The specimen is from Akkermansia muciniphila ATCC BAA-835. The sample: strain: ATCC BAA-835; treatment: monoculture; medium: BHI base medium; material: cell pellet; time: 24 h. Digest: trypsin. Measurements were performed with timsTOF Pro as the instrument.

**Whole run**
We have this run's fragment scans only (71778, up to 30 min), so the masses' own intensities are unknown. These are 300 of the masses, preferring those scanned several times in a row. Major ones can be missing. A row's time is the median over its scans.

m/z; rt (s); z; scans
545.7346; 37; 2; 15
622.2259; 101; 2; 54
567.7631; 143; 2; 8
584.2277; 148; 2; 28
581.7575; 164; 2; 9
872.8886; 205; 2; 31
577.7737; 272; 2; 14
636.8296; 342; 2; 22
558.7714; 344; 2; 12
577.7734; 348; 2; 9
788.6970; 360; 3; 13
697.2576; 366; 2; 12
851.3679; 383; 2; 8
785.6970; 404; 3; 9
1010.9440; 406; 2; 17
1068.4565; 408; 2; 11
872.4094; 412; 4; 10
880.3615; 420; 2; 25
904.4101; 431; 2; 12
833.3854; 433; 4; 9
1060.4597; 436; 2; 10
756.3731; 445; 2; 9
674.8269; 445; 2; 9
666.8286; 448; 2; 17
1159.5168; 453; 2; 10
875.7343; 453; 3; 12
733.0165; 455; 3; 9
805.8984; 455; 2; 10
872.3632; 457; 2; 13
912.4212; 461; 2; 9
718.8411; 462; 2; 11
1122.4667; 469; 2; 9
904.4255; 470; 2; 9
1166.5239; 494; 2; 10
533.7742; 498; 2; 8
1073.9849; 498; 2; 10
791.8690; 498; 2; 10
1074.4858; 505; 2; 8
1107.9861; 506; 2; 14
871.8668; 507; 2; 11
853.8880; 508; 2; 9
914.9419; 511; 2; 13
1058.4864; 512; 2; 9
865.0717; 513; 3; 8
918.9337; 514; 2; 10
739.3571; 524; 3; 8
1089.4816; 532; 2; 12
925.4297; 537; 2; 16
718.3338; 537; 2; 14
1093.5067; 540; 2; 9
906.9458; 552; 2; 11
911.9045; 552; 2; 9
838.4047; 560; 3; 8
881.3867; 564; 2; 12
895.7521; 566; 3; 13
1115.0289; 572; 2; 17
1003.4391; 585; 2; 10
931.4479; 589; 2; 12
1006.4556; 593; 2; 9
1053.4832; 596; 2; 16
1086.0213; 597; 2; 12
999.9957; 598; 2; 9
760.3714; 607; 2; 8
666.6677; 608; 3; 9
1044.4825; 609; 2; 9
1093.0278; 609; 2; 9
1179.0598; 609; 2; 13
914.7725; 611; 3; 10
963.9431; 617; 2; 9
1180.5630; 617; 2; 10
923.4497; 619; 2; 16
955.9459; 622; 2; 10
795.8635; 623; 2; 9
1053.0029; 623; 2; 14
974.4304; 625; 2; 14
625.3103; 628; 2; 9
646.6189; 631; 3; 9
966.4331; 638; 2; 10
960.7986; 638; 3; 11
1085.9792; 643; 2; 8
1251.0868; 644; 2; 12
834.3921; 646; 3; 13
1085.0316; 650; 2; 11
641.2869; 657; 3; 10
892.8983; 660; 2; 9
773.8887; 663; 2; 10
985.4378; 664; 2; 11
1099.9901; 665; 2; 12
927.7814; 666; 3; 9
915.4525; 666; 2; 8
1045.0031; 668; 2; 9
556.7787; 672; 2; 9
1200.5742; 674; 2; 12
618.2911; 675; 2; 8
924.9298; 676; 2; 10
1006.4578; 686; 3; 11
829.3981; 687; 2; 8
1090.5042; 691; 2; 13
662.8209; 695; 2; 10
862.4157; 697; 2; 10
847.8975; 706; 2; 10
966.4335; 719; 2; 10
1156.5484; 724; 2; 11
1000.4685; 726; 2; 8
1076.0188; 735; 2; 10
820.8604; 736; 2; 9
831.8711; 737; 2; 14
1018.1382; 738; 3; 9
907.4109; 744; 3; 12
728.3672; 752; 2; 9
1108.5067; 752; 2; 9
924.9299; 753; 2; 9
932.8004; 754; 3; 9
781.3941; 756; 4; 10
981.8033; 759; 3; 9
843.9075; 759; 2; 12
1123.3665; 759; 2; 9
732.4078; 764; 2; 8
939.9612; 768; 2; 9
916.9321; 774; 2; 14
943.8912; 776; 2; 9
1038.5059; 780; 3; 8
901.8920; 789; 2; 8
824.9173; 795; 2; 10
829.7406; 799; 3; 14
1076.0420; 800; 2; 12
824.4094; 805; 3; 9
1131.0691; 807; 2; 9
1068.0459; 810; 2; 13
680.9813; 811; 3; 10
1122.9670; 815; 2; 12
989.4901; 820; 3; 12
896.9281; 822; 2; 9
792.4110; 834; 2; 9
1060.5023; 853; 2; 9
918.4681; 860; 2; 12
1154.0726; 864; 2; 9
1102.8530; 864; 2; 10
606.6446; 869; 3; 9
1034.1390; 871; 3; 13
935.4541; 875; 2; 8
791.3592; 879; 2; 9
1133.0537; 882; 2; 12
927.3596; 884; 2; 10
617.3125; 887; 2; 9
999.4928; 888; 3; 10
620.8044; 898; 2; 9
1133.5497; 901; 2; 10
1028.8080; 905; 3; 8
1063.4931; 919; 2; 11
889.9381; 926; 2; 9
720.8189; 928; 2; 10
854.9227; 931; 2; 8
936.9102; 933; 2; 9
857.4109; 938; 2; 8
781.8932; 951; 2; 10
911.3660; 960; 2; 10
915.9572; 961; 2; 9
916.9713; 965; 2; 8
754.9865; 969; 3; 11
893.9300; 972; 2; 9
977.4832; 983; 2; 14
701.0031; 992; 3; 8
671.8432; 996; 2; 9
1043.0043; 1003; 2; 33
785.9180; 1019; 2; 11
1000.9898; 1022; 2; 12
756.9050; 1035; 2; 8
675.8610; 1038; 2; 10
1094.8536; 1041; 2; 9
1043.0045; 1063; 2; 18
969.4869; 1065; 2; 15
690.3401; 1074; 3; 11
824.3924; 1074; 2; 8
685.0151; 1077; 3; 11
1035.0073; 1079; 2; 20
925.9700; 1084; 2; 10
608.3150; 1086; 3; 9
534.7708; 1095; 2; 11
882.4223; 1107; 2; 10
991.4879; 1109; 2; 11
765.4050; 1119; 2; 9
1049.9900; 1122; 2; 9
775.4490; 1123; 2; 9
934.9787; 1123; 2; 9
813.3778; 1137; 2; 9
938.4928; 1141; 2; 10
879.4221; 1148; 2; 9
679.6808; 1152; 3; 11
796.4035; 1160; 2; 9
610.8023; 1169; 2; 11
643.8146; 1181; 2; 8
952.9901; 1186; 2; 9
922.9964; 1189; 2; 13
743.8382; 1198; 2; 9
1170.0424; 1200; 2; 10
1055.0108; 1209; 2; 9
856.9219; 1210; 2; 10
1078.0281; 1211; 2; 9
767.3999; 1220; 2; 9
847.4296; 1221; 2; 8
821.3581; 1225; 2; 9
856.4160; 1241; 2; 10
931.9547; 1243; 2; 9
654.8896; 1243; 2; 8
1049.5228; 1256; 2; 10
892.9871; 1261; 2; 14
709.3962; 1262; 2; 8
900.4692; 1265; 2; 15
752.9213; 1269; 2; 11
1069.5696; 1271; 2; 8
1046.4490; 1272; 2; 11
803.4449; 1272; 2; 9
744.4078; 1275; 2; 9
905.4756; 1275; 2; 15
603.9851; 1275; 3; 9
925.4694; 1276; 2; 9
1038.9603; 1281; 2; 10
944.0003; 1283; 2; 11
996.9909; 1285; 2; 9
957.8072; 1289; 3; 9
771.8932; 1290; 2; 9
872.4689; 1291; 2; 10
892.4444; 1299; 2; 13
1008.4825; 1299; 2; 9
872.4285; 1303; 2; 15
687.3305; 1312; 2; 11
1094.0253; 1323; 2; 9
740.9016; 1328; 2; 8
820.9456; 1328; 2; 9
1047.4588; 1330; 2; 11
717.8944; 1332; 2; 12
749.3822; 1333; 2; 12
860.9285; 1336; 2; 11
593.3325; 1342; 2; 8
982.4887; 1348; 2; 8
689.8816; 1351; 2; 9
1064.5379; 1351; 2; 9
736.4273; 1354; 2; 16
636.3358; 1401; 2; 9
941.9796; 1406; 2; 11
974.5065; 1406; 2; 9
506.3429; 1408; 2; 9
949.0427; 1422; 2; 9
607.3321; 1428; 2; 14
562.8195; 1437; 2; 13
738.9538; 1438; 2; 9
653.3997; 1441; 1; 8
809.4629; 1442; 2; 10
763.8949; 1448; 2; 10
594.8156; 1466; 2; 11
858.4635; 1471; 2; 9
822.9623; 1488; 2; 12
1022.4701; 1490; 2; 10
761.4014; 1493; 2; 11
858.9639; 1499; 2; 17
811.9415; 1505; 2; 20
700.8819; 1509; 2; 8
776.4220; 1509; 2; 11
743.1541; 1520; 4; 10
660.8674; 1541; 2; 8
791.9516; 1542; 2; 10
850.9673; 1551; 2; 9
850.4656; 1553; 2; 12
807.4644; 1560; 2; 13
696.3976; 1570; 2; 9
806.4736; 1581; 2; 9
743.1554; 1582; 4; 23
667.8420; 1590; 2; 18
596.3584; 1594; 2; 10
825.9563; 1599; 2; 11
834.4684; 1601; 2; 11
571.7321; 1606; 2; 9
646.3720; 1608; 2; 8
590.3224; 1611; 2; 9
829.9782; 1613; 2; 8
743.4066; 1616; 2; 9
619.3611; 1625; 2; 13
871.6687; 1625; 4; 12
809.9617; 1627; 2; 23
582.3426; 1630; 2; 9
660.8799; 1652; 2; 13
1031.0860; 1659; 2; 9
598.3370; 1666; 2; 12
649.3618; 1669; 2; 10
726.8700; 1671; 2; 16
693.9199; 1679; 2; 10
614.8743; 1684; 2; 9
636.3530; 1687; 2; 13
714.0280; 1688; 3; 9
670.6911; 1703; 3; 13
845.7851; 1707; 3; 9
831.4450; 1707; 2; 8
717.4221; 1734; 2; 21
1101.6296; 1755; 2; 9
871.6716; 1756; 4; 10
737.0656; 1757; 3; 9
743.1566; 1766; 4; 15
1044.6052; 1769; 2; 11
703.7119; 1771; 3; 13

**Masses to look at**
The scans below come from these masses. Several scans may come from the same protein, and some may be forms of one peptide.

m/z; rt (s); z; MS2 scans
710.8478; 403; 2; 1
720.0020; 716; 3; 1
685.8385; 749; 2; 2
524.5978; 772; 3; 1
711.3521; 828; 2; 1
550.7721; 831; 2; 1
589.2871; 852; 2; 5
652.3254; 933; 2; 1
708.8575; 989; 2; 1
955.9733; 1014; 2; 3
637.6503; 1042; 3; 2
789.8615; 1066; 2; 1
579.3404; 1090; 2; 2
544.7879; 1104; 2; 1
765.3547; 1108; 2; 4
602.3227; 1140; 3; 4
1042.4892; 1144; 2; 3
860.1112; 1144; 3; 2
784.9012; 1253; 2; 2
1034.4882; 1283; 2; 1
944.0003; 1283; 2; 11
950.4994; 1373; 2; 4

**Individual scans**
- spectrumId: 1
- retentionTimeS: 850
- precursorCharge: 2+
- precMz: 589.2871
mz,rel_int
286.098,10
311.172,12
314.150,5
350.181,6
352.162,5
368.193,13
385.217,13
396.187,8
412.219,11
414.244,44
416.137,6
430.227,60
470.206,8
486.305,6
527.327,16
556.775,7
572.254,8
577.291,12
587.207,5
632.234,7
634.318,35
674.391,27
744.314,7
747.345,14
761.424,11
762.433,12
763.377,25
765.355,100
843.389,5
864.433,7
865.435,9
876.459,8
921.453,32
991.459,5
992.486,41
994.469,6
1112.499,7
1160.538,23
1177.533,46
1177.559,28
Interpretation: ADNDSFIPAAR via the M+1 peak
Estimated confidence: secure, 99%
Source protein: Aminoglycoside phosphotransferase (Amuc_1699, B2UM73)
Fragment assignments:
414.244	y4+
527.327	y5+ +I
674.391	y6+ +F
761.424	y7+ +S
876.459	y8+ +D
416.137	b4+
632.234	b6-H2O+
762.433	y7+ 13C

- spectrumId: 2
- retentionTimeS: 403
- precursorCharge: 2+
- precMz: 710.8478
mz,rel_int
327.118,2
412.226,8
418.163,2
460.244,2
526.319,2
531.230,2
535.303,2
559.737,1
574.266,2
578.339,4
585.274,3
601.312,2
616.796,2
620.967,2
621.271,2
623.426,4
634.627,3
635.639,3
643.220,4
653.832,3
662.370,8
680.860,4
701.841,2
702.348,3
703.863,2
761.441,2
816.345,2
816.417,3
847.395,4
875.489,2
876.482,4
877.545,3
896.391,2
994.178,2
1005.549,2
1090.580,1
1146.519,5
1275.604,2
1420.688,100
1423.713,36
Interpretation: DSQSQNVHIHAGK
Estimated confidence: secure, 99%
Source protein: Aminoglycoside phosphotransferase (Amuc_1699, B2UM73)
Fragment assignments:
412.226	y4+
662.370	y6+ +HI
761.441	y7+ +V
875.489	y8+ +N
1090.580	y10+ +SQ
418.163	b4+
896.391	b8+
1146.519	b10+ +IH
601.312	y11-NH3++
643.220	b6-NH3+
701.841	precursor-H2O++
702.348	precursor-NH3++
1420.688	precursor+

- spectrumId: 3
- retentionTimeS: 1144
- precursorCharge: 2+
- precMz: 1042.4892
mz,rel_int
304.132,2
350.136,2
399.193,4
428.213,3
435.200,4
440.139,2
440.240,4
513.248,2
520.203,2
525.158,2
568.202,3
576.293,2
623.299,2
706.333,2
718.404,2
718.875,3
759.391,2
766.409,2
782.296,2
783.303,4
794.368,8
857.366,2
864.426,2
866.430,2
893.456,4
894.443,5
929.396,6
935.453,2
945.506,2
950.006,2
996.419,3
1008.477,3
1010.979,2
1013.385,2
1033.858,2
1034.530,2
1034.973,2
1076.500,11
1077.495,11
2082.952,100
Interpretation: IIFSDM[Oxidation]AVDPNTDTIEMR
Estimated confidence: probable, 90%
Source protein: Efflux transporter, RND family, MFP subunit (Amuc_0889, B2UQI7)
Fragment assignments:
435.200	y3+ +EMR
1076.500	y9+
929.396	y16++
576.293	b5+
794.368	b7+ +M[Oxidation]A
893.456	b8+ +V
1008.477	b9+ +D
1077.495	y9+ 13C

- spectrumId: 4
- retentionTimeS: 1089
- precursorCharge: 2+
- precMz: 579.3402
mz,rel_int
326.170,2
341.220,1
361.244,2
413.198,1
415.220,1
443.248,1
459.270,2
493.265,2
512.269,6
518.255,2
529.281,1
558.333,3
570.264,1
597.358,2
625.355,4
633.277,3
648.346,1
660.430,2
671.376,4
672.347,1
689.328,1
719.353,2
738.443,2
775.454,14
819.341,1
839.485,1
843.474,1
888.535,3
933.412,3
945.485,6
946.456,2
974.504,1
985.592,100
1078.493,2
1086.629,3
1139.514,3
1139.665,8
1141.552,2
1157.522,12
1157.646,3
Interpretation: ATPLDSVIITK
Estimated confidence: secure, 99%
Source protein: Signal recognition particle-docking protein FtsY (Amuc_0425, B2UNF1)
Fragment assignments:
361.244	y3+ +ITK
660.430	y6+ +SVI
775.454	y7+ +D
888.535	y8+ +L
985.592	y9+ +P
1086.629	y10+ +T
326.170	int PLD
415.220	int LDSV
512.269	int PLDSV
625.355	int PLDSVI

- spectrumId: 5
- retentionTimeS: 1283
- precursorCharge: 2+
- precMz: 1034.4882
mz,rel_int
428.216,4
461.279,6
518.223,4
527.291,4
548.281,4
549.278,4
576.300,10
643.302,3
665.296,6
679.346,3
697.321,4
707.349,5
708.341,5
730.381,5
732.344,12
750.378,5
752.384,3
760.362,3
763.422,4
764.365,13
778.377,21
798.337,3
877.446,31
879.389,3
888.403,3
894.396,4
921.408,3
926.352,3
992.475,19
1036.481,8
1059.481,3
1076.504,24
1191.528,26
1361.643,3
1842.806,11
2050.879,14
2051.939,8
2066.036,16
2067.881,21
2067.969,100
Relative to scan 3, the neutral mass is about 16.00 Da lighter. Shared peaks include scan 3's b5+ and y9+. Moved by the same mass, divided by the ion's charge: scan 3's b7+ to 778.377, b8+ to 877.446, b9+ to 992.475, y16++ to 921.408.
Interpretation: IIFSDMAVDPNTDTIEMR
Estimated confidence: secure, 99%
Source protein: Efflux transporter, RND family, MFP subunit (Amuc_0889, B2UQI7)
Fragment assignments:
548.281	y4+
764.365	y6+ +DT
1076.504	y9+ +PNT
1191.528	y10+ +D
1361.643	y12+ +AV
921.408	y16++
461.279	b4+
576.300	b5+ +D
707.349	b6+ +M
778.377	b7+ +A
877.446	b8+ +V
992.475	b9+ +D
1059.481	y9-NH3+
760.362	b7-H2O+
679.346	a6+
2067.969	precursor+

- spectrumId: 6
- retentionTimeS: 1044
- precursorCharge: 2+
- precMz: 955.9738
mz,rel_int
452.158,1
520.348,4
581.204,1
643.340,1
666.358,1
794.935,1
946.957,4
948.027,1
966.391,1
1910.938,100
Interpretation: C[Carbamidomethyl]YQEGQTVRPGDLLFK
Estimated confidence: probable, 90%
Source protein: Efflux transporter, RND family, MFP subunit (Amuc_0889, B2UQI7)
Fragment assignments:
520.348	y4+
452.158	b3+ +C[Carbamidomethyl]YQ
581.204	b4+ +E
966.391	b8+
946.957	precursor-H2O++
1910.938	precursor+

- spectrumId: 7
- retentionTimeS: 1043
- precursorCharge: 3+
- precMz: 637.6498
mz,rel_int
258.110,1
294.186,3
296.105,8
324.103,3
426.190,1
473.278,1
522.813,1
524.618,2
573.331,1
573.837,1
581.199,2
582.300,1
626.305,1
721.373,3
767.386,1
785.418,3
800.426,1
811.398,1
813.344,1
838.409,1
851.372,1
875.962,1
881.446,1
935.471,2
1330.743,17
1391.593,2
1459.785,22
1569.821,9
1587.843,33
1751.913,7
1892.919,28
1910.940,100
Interpretation: C[Carbamidomethyl]YQEGQTVRPGDLLFK
Estimated confidence: secure, 99%
Source protein: Efflux transporter, RND family, MFP subunit (Amuc_0889, B2UQI7)
Fragment assignments:
294.186	y2+ +FK
473.278	y8++
522.813	y9++ +V
573.331	y10++ +T
1330.743	y12+ +GQ
1459.785	y13+ +E
1587.843	y14+ +Q
875.962	y15++ +Y
324.103	b2+ +C[Carbamidomethyl]Y
581.199	b4+ +QE
1391.593	b12+
1569.821	y14-H2O+
785.418	y14-H2O++
296.105	a2+
1910.940	precursor+
258.110	int QE
573.837	y10++ 13C

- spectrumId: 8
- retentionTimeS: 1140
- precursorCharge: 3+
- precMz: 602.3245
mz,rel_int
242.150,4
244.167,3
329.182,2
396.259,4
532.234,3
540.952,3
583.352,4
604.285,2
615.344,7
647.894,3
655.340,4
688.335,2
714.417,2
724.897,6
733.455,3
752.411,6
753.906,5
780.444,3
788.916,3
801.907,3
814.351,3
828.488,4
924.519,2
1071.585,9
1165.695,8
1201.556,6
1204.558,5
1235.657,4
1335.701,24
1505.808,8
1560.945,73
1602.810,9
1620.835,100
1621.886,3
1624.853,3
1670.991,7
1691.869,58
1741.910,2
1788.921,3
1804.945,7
Interpretation: no peptide assigned

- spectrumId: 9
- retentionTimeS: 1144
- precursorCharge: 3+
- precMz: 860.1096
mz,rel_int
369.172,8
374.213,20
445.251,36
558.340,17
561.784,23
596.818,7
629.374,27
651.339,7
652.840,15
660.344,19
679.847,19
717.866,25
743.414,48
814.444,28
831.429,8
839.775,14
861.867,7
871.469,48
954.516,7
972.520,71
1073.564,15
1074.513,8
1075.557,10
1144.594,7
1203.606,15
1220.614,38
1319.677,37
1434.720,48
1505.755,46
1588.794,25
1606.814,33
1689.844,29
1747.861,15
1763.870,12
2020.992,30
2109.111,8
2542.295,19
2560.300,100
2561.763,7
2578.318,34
Interpretation: QDASAPHSTLLVVDATTGANALAQAR
Estimated confidence: probable, 90%
Source protein: Signal recognition particle-docking protein FtsY (Amuc_0425, B2UNF1)
Fragment assignments:
374.213	y3+ +QAR
445.251	y4+ +A
558.340	y5+ +L
629.374	y6+ +A
743.414	y7+ +N
814.444	y8+ +A
871.469	y9+ +G
972.520	y10+ +T
1073.564	y11+ +T
1144.594	y12+ +A
679.847	y14++ +VD
1220.614	b12+
1319.677	b13+ +V
660.344	b13++
1434.720	b14+ +D
717.866	b14++
1505.755	b15+ +A
1606.814	b16+ +T
2020.992	b21+
954.516	y10-H2O+
1203.606	b12-NH3+
651.339	b13-H2O++
1588.794	b16-H2O+
1689.844	b17-H2O+
1747.861	b18-NH3+
2578.318	precursor+

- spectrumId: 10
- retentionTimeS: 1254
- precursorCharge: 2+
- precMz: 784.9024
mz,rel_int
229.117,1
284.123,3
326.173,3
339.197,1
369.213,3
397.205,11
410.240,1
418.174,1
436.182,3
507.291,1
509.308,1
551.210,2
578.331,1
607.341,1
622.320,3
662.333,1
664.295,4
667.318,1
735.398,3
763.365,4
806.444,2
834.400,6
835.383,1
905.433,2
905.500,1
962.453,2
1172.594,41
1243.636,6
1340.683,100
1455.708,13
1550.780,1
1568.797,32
Interpretation: IDPAPLQAVLDEC[Carbamidomethyl]K
Estimated confidence: secure, 99%
Source protein: Efflux transporter, RND family, MFP subunit (Amuc_0889, B2UQI7)
Fragment assignments:
436.182	y3+ +EC[Carbamidomethyl]K
551.210	y4+ +D
664.295	y5+ +L
763.365	y6+ +V
834.400	y7+ +A
962.453	y8+ +Q
1172.594	y10+ +PL
1243.636	y11+ +A
622.320	y11++
1340.683	y12+ +P
1455.708	y13+ +D
229.117	b2+ +ID
326.173	b3+ +P
397.205	b4+ +A
607.341	b6+ +PL
735.398	b7+ +Q
806.444	b8+ +A
905.500	b9+ +V
418.174	y3-H2O+
662.333	y12-NH3++
369.213	a4+
1568.797	precursor+
284.123	int DPA
410.240	int APLQ
507.291	int PAPLQ
509.308	int PLQAV
578.331	int PAPLQA

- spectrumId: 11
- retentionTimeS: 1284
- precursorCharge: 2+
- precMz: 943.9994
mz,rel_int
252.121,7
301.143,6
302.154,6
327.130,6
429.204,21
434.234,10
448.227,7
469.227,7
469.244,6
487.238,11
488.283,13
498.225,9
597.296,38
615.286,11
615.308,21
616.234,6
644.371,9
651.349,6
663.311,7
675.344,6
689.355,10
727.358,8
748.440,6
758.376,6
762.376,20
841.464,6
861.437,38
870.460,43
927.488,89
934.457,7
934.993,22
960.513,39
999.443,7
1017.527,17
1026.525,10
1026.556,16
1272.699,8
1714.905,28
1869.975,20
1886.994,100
Interpretation: TAQGASVFVVGPEGVLEAR
Estimated confidence: secure, 99%
Source protein: Efflux transporter, RND family, MFP subunit (Amuc_0889, B2UQI7)
Fragment assignments:
488.283	y4+
644.371	y6+ +GV
870.460	y8+ +PE
927.488	y9+ +G
1026.556	y10+ +V
1272.699	y12+ +FV
1714.905	y17+
429.204	b5+
615.308	b7+ +SV
762.376	b8+ +F
861.437	b9+ +V
960.513	b10+ +V
1017.527	b11+ +G
498.225	b6-H2O+
597.296	b7-H2O+
934.993	precursor-H2O++
1886.994	precursor+

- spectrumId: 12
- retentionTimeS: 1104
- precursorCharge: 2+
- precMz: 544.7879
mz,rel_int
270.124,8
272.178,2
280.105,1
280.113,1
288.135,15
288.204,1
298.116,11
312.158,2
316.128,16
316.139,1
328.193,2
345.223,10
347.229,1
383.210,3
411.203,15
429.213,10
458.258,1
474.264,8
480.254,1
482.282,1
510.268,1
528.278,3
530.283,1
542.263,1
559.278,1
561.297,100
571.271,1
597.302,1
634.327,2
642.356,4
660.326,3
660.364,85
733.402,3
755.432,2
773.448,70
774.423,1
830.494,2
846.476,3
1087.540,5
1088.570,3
Interpretation: EWLVSEGLR
Estimated confidence: secure, 99%
Source protein: Efflux transporter, RND family, MFP subunit (Amuc_0889, B2UQI7)
Fragment assignments:
288.204	y2+ +LR
345.223	y3+ +G
474.264	y4+ +E
561.297	y5+ +S
660.364	y6+ +V
773.448	y7+ +L
316.128	b2+ +EW
429.213	b3+ +L
528.278	b4+ +V
328.193	y3-NH3+
642.356	y6-H2O+
755.432	y7-H2O+
298.116	b2-H2O+
411.203	b3-H2O+
510.268	b4-H2O+
597.302	b5-H2O+
288.135	a2+
1088.570	precursor+

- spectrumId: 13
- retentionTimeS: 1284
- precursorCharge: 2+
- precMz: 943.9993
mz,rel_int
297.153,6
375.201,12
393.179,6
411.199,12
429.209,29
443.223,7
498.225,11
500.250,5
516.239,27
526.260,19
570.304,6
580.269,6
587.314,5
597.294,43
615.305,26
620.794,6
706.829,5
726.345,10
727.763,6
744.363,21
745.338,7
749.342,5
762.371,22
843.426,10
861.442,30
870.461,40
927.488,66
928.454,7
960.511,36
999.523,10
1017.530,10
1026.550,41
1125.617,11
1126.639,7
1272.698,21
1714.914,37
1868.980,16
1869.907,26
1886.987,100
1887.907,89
Same precursor as scan 11 and at about the same time. Recurring here: scan 11's b9+, b10+, b11+, y8+, y9+, y10+, y12+ and y17+.
Interpretation: TAQGASVFVVGPEGVLEAR
Estimated confidence: secure, 99%
Source protein: Efflux transporter, RND family, MFP subunit (Amuc_0889, B2UQI7)
Fragment assignments:
375.201	y3+ +EAR
870.461	y8+
927.488	y9+ +G
1026.550	y10+ +V
1125.617	y11+ +V
1272.698	y12+ +F
1714.914	y17+
429.209	b5+
516.239	b6+ +S
615.305	b7+ +V
762.371	b8+ +F
861.442	b9+ +V
960.511	b10+ +V
1017.530	b11+ +G
411.199	b5-H2O+
498.225	b6-H2O+
597.294	b7-H2O+
744.363	b8-H2O+
745.338	b8-NH3+
843.426	b9-H2O+
999.523	b11-H2O+
587.314	a7+
1886.987	precursor+

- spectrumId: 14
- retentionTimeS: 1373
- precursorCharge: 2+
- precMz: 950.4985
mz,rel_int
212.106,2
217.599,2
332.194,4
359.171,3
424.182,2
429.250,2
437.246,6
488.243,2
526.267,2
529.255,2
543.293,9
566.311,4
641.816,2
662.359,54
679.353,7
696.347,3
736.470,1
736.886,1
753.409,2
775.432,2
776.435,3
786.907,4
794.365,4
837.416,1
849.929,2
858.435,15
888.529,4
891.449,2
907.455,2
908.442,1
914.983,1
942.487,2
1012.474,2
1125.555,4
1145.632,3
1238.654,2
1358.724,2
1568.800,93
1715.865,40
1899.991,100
Interpretation: ALFPNPDQELLPGAYVR
Estimated confidence: secure, 99%
Source protein: Efflux transporter, RND family, MFP subunit (Amuc_0889, B2UQI7)
Fragment assignments:
437.246	y3+ +YVR
662.359	y6+ +PGA
775.432	y7+ +L
888.529	y8+ +L
1145.632	y10+ +QE
679.353	y12++ +PD
1568.800	y14+ +PN
1715.865	y15+ +F
858.435	y15++
914.983	y16++ +L
332.194	b3+ +ALF
429.250	b4+ +P
543.293	b5+ +N
1012.474	b9+
1125.555	b10+ +L
1238.654	b11+ +L
849.929	y15-NH3++
526.267	b5-NH3+
1899.991	precursor+
359.171	int FPN
424.182	int PNPD

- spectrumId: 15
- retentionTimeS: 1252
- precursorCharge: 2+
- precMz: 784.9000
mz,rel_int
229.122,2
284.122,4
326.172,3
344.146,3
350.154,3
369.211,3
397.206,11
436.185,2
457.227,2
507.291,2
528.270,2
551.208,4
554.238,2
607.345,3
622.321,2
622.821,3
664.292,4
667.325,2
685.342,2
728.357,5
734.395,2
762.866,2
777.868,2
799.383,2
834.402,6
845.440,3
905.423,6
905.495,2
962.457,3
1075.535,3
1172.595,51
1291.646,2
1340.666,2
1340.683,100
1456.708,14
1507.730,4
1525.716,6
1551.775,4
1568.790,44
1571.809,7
The same precursor as scan 10 and at about the same time. Shared peaks include that scan's y3+, y4+, y5+, y7+, y8+, y10+, y11++ and y12+.
Interpretation: IDPAPLQAVLDEC[Carbamidomethyl]K
Estimated confidence: secure, 99%
Source protein: Efflux transporter, RND family, MFP subunit (Amuc_0889, B2UQI7)
Fragment assignments:
436.185	y3+ +EC[Carbamidomethyl]K
551.208	y4+ +D
664.292	y5+ +L
834.402	y7+ +AV
962.457	y8+ +Q
1075.535	y9+ +L
1172.595	y10+ +P
622.321	y11++ +A
1340.683	y12+ +P
728.357	y13++ +D
229.122	b2+ +ID
326.172	b3+ +P
397.206	b4+ +A
607.345	b6+ +PL
905.495	b9+ +QAV
369.211	a4+
1568.790	precursor+
284.122	int DPA
457.227	int VLDE
507.291	int PAPLQ

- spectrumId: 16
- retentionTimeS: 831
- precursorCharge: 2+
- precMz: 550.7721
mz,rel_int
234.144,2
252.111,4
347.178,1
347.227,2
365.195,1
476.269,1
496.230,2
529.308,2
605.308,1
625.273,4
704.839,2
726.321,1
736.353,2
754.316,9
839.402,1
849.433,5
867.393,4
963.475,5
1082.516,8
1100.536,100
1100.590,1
Interpretation: HNLMEELSK
Estimated confidence: secure, 99%
Source protein: Signal recognition particle-docking protein FtsY (Amuc_0425, B2UNF1)
Fragment assignments:
234.144	y2+ +SK
347.227	y3+ +L
476.269	y4+ +E
605.308	y5+ +E
736.353	y6+ +M
849.433	y7+ +L
963.475	y8+ +N
252.111	b2+ +HN
365.195	b3+ +L
496.230	b4+ +M
625.273	b5+ +E
754.316	b6+ +E
867.393	b7+ +L
347.178	b3-H2O+
726.321	a6+
839.402	a7+
1100.536	precursor+

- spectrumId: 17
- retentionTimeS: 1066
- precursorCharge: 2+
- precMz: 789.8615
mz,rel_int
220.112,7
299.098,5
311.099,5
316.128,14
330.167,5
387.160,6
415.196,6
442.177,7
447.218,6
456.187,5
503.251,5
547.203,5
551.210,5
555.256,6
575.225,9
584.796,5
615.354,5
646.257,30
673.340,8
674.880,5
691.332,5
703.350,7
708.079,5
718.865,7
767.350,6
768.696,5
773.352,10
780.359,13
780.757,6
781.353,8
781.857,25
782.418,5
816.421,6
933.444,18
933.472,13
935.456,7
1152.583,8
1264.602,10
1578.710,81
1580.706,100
Interpretation: WEVC[Carbamidomethyl]APYPC[Carbamidomethyl]AAVR
Estimated confidence: probable, 90%
Source protein: DUF3341 domain-containing protein (Amuc_1873, B2UN76)
Fragment assignments:
673.340	y6+
933.444	y8+ +PY
316.128	b2+ +WE
415.196	b3+ +V
575.225	b4+ +C[Carbamidomethyl]
646.257	b5+ +A
781.353	precursor-NH3++
1578.710	precursor+

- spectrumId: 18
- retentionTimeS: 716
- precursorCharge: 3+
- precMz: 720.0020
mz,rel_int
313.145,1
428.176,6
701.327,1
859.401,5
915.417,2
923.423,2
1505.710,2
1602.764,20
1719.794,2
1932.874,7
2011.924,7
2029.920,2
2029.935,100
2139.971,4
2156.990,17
Interpretation: GAPSQDPASVC[Carbamidomethyl]YEAHTQAIR
Estimated confidence: probable, 90%
Source protein: Signal recognition particle-docking protein FtsY (Amuc_0425, B2UNF1)
Fragment assignments:
1505.710	y13+
1602.764	y14+ +P
859.401	y15++ +D
923.423	y16++ +Q
1932.874	y17+ +S
2029.935	y18+ +P
313.145	b4+
2011.924	y18-H2O+
428.176	int PSQD

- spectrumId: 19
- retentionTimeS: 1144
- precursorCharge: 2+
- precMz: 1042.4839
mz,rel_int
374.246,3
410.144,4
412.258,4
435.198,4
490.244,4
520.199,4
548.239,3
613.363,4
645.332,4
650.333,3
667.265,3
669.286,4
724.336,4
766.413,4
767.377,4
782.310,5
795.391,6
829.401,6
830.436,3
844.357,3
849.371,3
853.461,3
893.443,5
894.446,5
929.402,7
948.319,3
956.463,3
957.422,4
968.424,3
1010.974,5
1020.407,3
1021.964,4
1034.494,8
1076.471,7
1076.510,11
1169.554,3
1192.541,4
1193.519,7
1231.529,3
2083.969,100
Same precursor as scan 3 and at about the same time. Recurring here: scan 3's b8+, y3+, y9+ and y16++.
Interpretation: IIFSDM[Oxidation]AVDPNTDTIEMR
Estimated confidence: probable, 90%
Source protein: Efflux transporter, RND family, MFP subunit (Amuc_0889, B2UQI7)
Fragment assignments:
435.198	y3+ +EMR
1076.510	y9+
929.402	y16++
374.246	b3+ +IIF
893.443	b8+
2083.969	precursor+
894.446	b8+ 13C

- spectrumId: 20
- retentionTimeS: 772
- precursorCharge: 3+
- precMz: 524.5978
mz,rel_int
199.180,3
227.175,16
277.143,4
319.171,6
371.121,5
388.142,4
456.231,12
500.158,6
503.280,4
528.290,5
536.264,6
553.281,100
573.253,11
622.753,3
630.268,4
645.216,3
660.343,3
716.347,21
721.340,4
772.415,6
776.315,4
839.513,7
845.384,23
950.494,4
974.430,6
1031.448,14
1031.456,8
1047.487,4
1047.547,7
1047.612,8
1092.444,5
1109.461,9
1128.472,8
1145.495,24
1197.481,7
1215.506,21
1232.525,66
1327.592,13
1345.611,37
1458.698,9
Interpretation: LLLSNGEEYPHSGR
Estimated confidence: secure, 99%
Source protein: Efflux transporter, RND family, MFP subunit (Amuc_0889, B2UQI7)
Fragment assignments:
319.171	y3+ +SGR
456.231	y4+ +H
553.281	y5+ +P
277.143	y5++
716.347	y6+ +Y
845.384	y7+ +E
974.430	y8+ +E
1031.456	y9+ +G
1145.495	y10+ +N
573.253	y10++
1232.525	y11+ +S
1345.611	y12+ +L
1458.698	y13+ +L
227.175	b2+ +LL
1128.472	y10-NH3+
1215.506	y11-NH3+
1327.592	y12-H2O+
721.340	y13-NH3++
199.180	a2+
388.142	int SNGE

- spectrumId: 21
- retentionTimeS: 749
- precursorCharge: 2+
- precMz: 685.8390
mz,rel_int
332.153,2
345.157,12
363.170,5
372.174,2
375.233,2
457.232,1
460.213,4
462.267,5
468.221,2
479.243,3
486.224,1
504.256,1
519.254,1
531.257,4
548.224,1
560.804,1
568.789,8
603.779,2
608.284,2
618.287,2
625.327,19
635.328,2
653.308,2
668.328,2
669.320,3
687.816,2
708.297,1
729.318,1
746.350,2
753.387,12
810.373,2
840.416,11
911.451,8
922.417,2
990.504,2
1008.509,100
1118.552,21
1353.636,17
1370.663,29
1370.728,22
Interpretation: FSQPASQYSSLR
Estimated confidence: secure, 99%
Source protein: Efflux transporter, RND family, MFP subunit (Amuc_0889, B2UQI7)
Fragment assignments:
375.233	y3+ +SLR
462.267	y4+ +S
625.327	y5+ +Y
753.387	y6+ +Q
840.416	y7+ +S
911.451	y8+ +A
1008.509	y9+ +P
568.789	y10++ +Q
363.170	b3+ +FSQ
460.213	b4+ +P
531.257	b5+ +A
618.287	b6+ +S
746.350	b7+ +Q
990.504	y9-H2O+
1118.552	y10-H2O+
603.779	y11-NH3++
345.157	b3-H2O+
729.318	b7-NH3+
1370.663	precursor+

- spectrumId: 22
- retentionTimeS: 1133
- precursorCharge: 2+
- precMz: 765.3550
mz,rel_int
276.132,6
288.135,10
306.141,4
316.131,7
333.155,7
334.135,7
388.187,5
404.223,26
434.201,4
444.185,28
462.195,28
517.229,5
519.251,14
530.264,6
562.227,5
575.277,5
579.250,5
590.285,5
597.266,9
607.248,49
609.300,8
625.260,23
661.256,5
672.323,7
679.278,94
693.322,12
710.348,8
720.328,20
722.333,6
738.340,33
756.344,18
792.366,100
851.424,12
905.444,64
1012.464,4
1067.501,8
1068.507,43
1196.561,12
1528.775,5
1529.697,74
Interpretation: EGFQYLIC[Carbamidomethyl]DTAGR
Estimated confidence: secure, 99%
Source protein: Signal recognition particle-docking protein FtsY (Amuc_0425, B2UNF1)
Fragment assignments:
404.223	y4+
519.251	y5+ +D
679.278	y6+ +C[Carbamidomethyl]
792.366	y7+ +I
905.444	y8+ +L
1068.507	y9+ +Y
1196.561	y10+ +Q
672.323	y11++ +F
334.135	b3+ +EGF
462.195	b4+ +Q
625.260	b5+ +Y
738.340	b6+ +L
851.424	b7+ +I
316.131	b3-H2O+
444.185	b4-H2O+
607.248	b5-H2O+
720.328	b6-H2O+
306.141	a3+
434.201	a4+
597.266	a5+
710.348	a6+
756.344	precursor-H2O++
1529.697	precursor+
276.132	int FQ
333.155	int GFQ

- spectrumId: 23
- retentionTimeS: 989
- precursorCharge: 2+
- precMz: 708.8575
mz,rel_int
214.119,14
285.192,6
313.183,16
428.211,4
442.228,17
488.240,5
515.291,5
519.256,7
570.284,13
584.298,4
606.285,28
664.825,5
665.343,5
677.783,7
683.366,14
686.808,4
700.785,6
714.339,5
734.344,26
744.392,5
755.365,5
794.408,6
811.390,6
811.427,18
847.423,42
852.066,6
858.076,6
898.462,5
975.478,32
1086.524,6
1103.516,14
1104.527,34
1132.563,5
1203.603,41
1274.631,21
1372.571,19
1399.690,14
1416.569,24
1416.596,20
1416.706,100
Interpretation: AAAVEQLQSWADK
Estimated confidence: secure, 99%
Source protein: Signal recognition particle-docking protein FtsY (Amuc_0425, B2UNF1)
Fragment assignments:
519.256	y4+
606.285	y5+ +S
734.344	y6+ +Q
847.423	y7+ +L
975.478	y8+ +Q
488.240	y8++
1104.527	y9+ +E
1203.603	y10+ +V
1274.631	y11+ +A
214.119	b3+ +AAA
313.183	b4+ +V
442.228	b5+ +E
570.284	b6+ +Q
683.366	b7+ +L
811.427	b8+ +Q
898.462	b9+ +S
1086.524	y9-H2O+
664.825	y12-NH3++
794.408	b8-NH3+
285.192	a4+
1416.706	precursor+
428.211	int AVEQ

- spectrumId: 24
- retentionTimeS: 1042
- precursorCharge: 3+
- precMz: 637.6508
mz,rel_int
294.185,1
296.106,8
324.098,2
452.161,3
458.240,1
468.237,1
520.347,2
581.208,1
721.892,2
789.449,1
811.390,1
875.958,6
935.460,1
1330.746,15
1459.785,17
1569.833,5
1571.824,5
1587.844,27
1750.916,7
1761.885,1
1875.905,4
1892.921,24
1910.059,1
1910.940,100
Same neutral mass as scan 6, at another charge and at about the same time. Shared peaks include scan 6's b3+, b4+ and y4+.
Interpretation: C[Carbamidomethyl]YQEGQTVRPGDLLFK
Estimated confidence: probable, 90%
Source protein: Efflux transporter, RND family, MFP subunit (Amuc_0889, B2UQI7)
Fragment assignments:
294.185	y2+ +FK
520.347	y4+ +LL
789.449	y7+ +PGD
1330.746	y12+
1459.785	y13+ +E
1587.844	y14+ +Q
1750.916	y15+ +Y
875.958	y15++
324.098	b2+ +C[Carbamidomethyl]Y
452.161	b3+ +Q
581.208	b4+ +E
721.892	y13-NH3++
1569.833	y14-H2O+
296.106	a2+
1910.940	precursor+

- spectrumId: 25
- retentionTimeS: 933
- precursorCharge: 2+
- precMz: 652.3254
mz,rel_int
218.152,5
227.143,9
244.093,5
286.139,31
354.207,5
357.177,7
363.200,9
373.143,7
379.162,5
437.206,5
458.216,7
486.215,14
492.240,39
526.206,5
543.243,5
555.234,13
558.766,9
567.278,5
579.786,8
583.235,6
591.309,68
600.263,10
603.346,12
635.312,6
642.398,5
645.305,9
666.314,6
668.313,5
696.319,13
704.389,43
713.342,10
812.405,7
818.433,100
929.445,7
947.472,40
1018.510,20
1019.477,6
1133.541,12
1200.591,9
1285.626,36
Interpretation: GLDAENLVESTR
Estimated confidence: secure, 99%
Source protein: Signal recognition particle-docking protein FtsY (Amuc_0425, B2UNF1)
Fragment assignments:
363.200	y3+ +STR
492.240	y4+ +E
591.309	y5+ +V
704.389	y6+ +L
818.433	y7+ +N
947.472	y8+ +E
1018.510	y9+ +A
1133.541	y10+ +D
567.278	y10++
286.139	b3+ +GLD
357.177	b4+ +A
486.215	b5+ +E
600.263	b6+ +N
713.342	b7+ +L
812.405	b8+ +V
558.766	y10-NH3++
583.235	b6-NH3+
696.319	b7-NH3+
244.093	int EN

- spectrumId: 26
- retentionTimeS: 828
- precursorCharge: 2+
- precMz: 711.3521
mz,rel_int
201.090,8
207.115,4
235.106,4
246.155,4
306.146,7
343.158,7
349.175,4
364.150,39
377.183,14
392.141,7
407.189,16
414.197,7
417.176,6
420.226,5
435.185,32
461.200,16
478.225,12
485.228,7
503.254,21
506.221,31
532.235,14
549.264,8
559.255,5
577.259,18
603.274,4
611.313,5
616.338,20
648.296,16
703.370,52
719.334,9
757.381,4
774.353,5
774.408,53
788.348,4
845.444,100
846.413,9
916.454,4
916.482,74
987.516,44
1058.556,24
Interpretation: AEYAAAAASLEQAR
Estimated confidence: secure, 99%
Source protein: Efflux transporter, RND family, MFP subunit (Amuc_0889, B2UQI7)
Fragment assignments:
246.155	y2+ +AR
503.254	y4+ +EQ
616.338	y5+ +L
703.370	y6+ +S
774.408	y7+ +A
845.444	y8+ +A
916.482	y9+ +A
987.516	y10+ +A
1058.556	y11+ +A
611.313	y12++ +Y
364.150	b3+ +AEY
435.185	b4+ +A
506.221	b5+ +A
577.259	b6+ +A
648.296	b7+ +A
719.334	b8+ +A
757.381	y7-NH3+
417.176	b4-H2O+
559.255	b6-H2O+
788.348	b9-H2O+
407.189	a4+
478.225	a5+
549.264	a6+
235.106	int YA
306.146	int YAA
377.183	int YAAA

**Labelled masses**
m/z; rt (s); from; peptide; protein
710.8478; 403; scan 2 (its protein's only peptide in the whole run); DSQSQNVHIHAGK; Aminoglycoside phosphotransferase (B2UM73) (rests on one peptide)
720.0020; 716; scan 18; GAPSQDPASVC[Carbamidomethyl]YEAHTQAIR; Signal recognition particle-docking protein FtsY (B2UNF1)
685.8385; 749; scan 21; FSQPASQYSSLR; Efflux transporter, RND family, MFP subunit (B2UQI7)
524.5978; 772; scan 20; LLLSNGEEYPHSGR; Efflux transporter, RND family, MFP subunit (B2UQI7)
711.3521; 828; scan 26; AEYAAAAASLEQAR; Efflux transporter, RND family, MFP subunit (B2UQI7)
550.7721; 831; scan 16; HNLMEELSK; Signal recognition particle-docking protein FtsY (B2UNF1)
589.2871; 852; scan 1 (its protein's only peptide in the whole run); ADNDSFIPAAR via the M+1 peak; Aminoglycoside phosphotransferase (B2UM73) (rests on one peptide)
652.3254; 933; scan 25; GLDAENLVESTR; Signal recognition particle-docking protein FtsY (B2UNF1)
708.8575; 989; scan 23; AAAVEQLQSWADK; Signal recognition particle-docking protein FtsY (B2UNF1)
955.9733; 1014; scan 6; C[Carbamidomethyl]YQEGQTVRPGDLLFK; Efflux transporter, RND family, MFP subunit (B2UQI7)
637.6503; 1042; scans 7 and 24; C[Carbamidomethyl]YQEGQTVRPGDLLFK; Efflux transporter, RND family, MFP subunit (B2UQI7)
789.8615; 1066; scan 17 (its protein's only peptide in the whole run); WEVC[Carbamidomethyl]APYPC[Carbamidomethyl]AAVR; DUF3341 domain-containing protein (B2UN76) (rests on one peptide)
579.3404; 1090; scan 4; ATPLDSVIITK; Signal recognition particle-docking protein FtsY (B2UNF1)
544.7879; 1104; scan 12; EWLVSEGLR; Efflux transporter, RND family, MFP subunit (B2UQI7)
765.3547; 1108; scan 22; EGFQYLIC[Carbamidomethyl]DTAGR; Signal recognition particle-docking protein FtsY (B2UNF1)
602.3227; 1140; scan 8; unknown; -
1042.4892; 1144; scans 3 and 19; IIFSDM[Oxidation]AVDPNTDTIEMR; Efflux transporter, RND family, MFP subunit (B2UQI7)
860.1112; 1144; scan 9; QDASAPHSTLLVVDATTGANALAQAR; Signal recognition particle-docking protein FtsY (B2UNF1)
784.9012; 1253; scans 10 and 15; IDPAPLQAVLDEC[Carbamidomethyl]K; Efflux transporter, RND family, MFP subunit (B2UQI7)
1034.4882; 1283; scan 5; IIFSDMAVDPNTDTIEMR; Efflux transporter, RND family, MFP subunit (B2UQI7)
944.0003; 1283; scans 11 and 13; TAQGASVFVVGPEGVLEAR; Efflux transporter, RND family, MFP subunit (B2UQI7)
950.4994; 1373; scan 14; ALFPNPDQELLPGAYVR; Efflux transporter, RND family, MFP subunit (B2UQI7)

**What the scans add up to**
- Scans 1 and 2: 2 peptides of Aminoglycoside phosphotransferase (Amuc_1699, B2UM73). These scans cover residues 53-63 and 190-202 of its 312 residues.
- Scans 3, 5, 6, 7, 10, 11, 12, 13, 14, 15, 19, 20, 21, 24 and 26: 9 peptides of Efflux transporter, RND family, MFP subunit (Amuc_0889, B2UQI7). These scans cover residues 78-107, 153-166, 214-225, 245-293, 315-333 and 344-352 of its 384 residues.
- Scans 4, 9, 16, 18, 22, 23 and 25: 7 peptides of Signal recognition particle-docking protein FtsY (Amuc_0425, B2UNF1). These scans cover residues 49-60, 123-135, 143-175, 180-188, 196-221 and 226-236 of its 282 residues.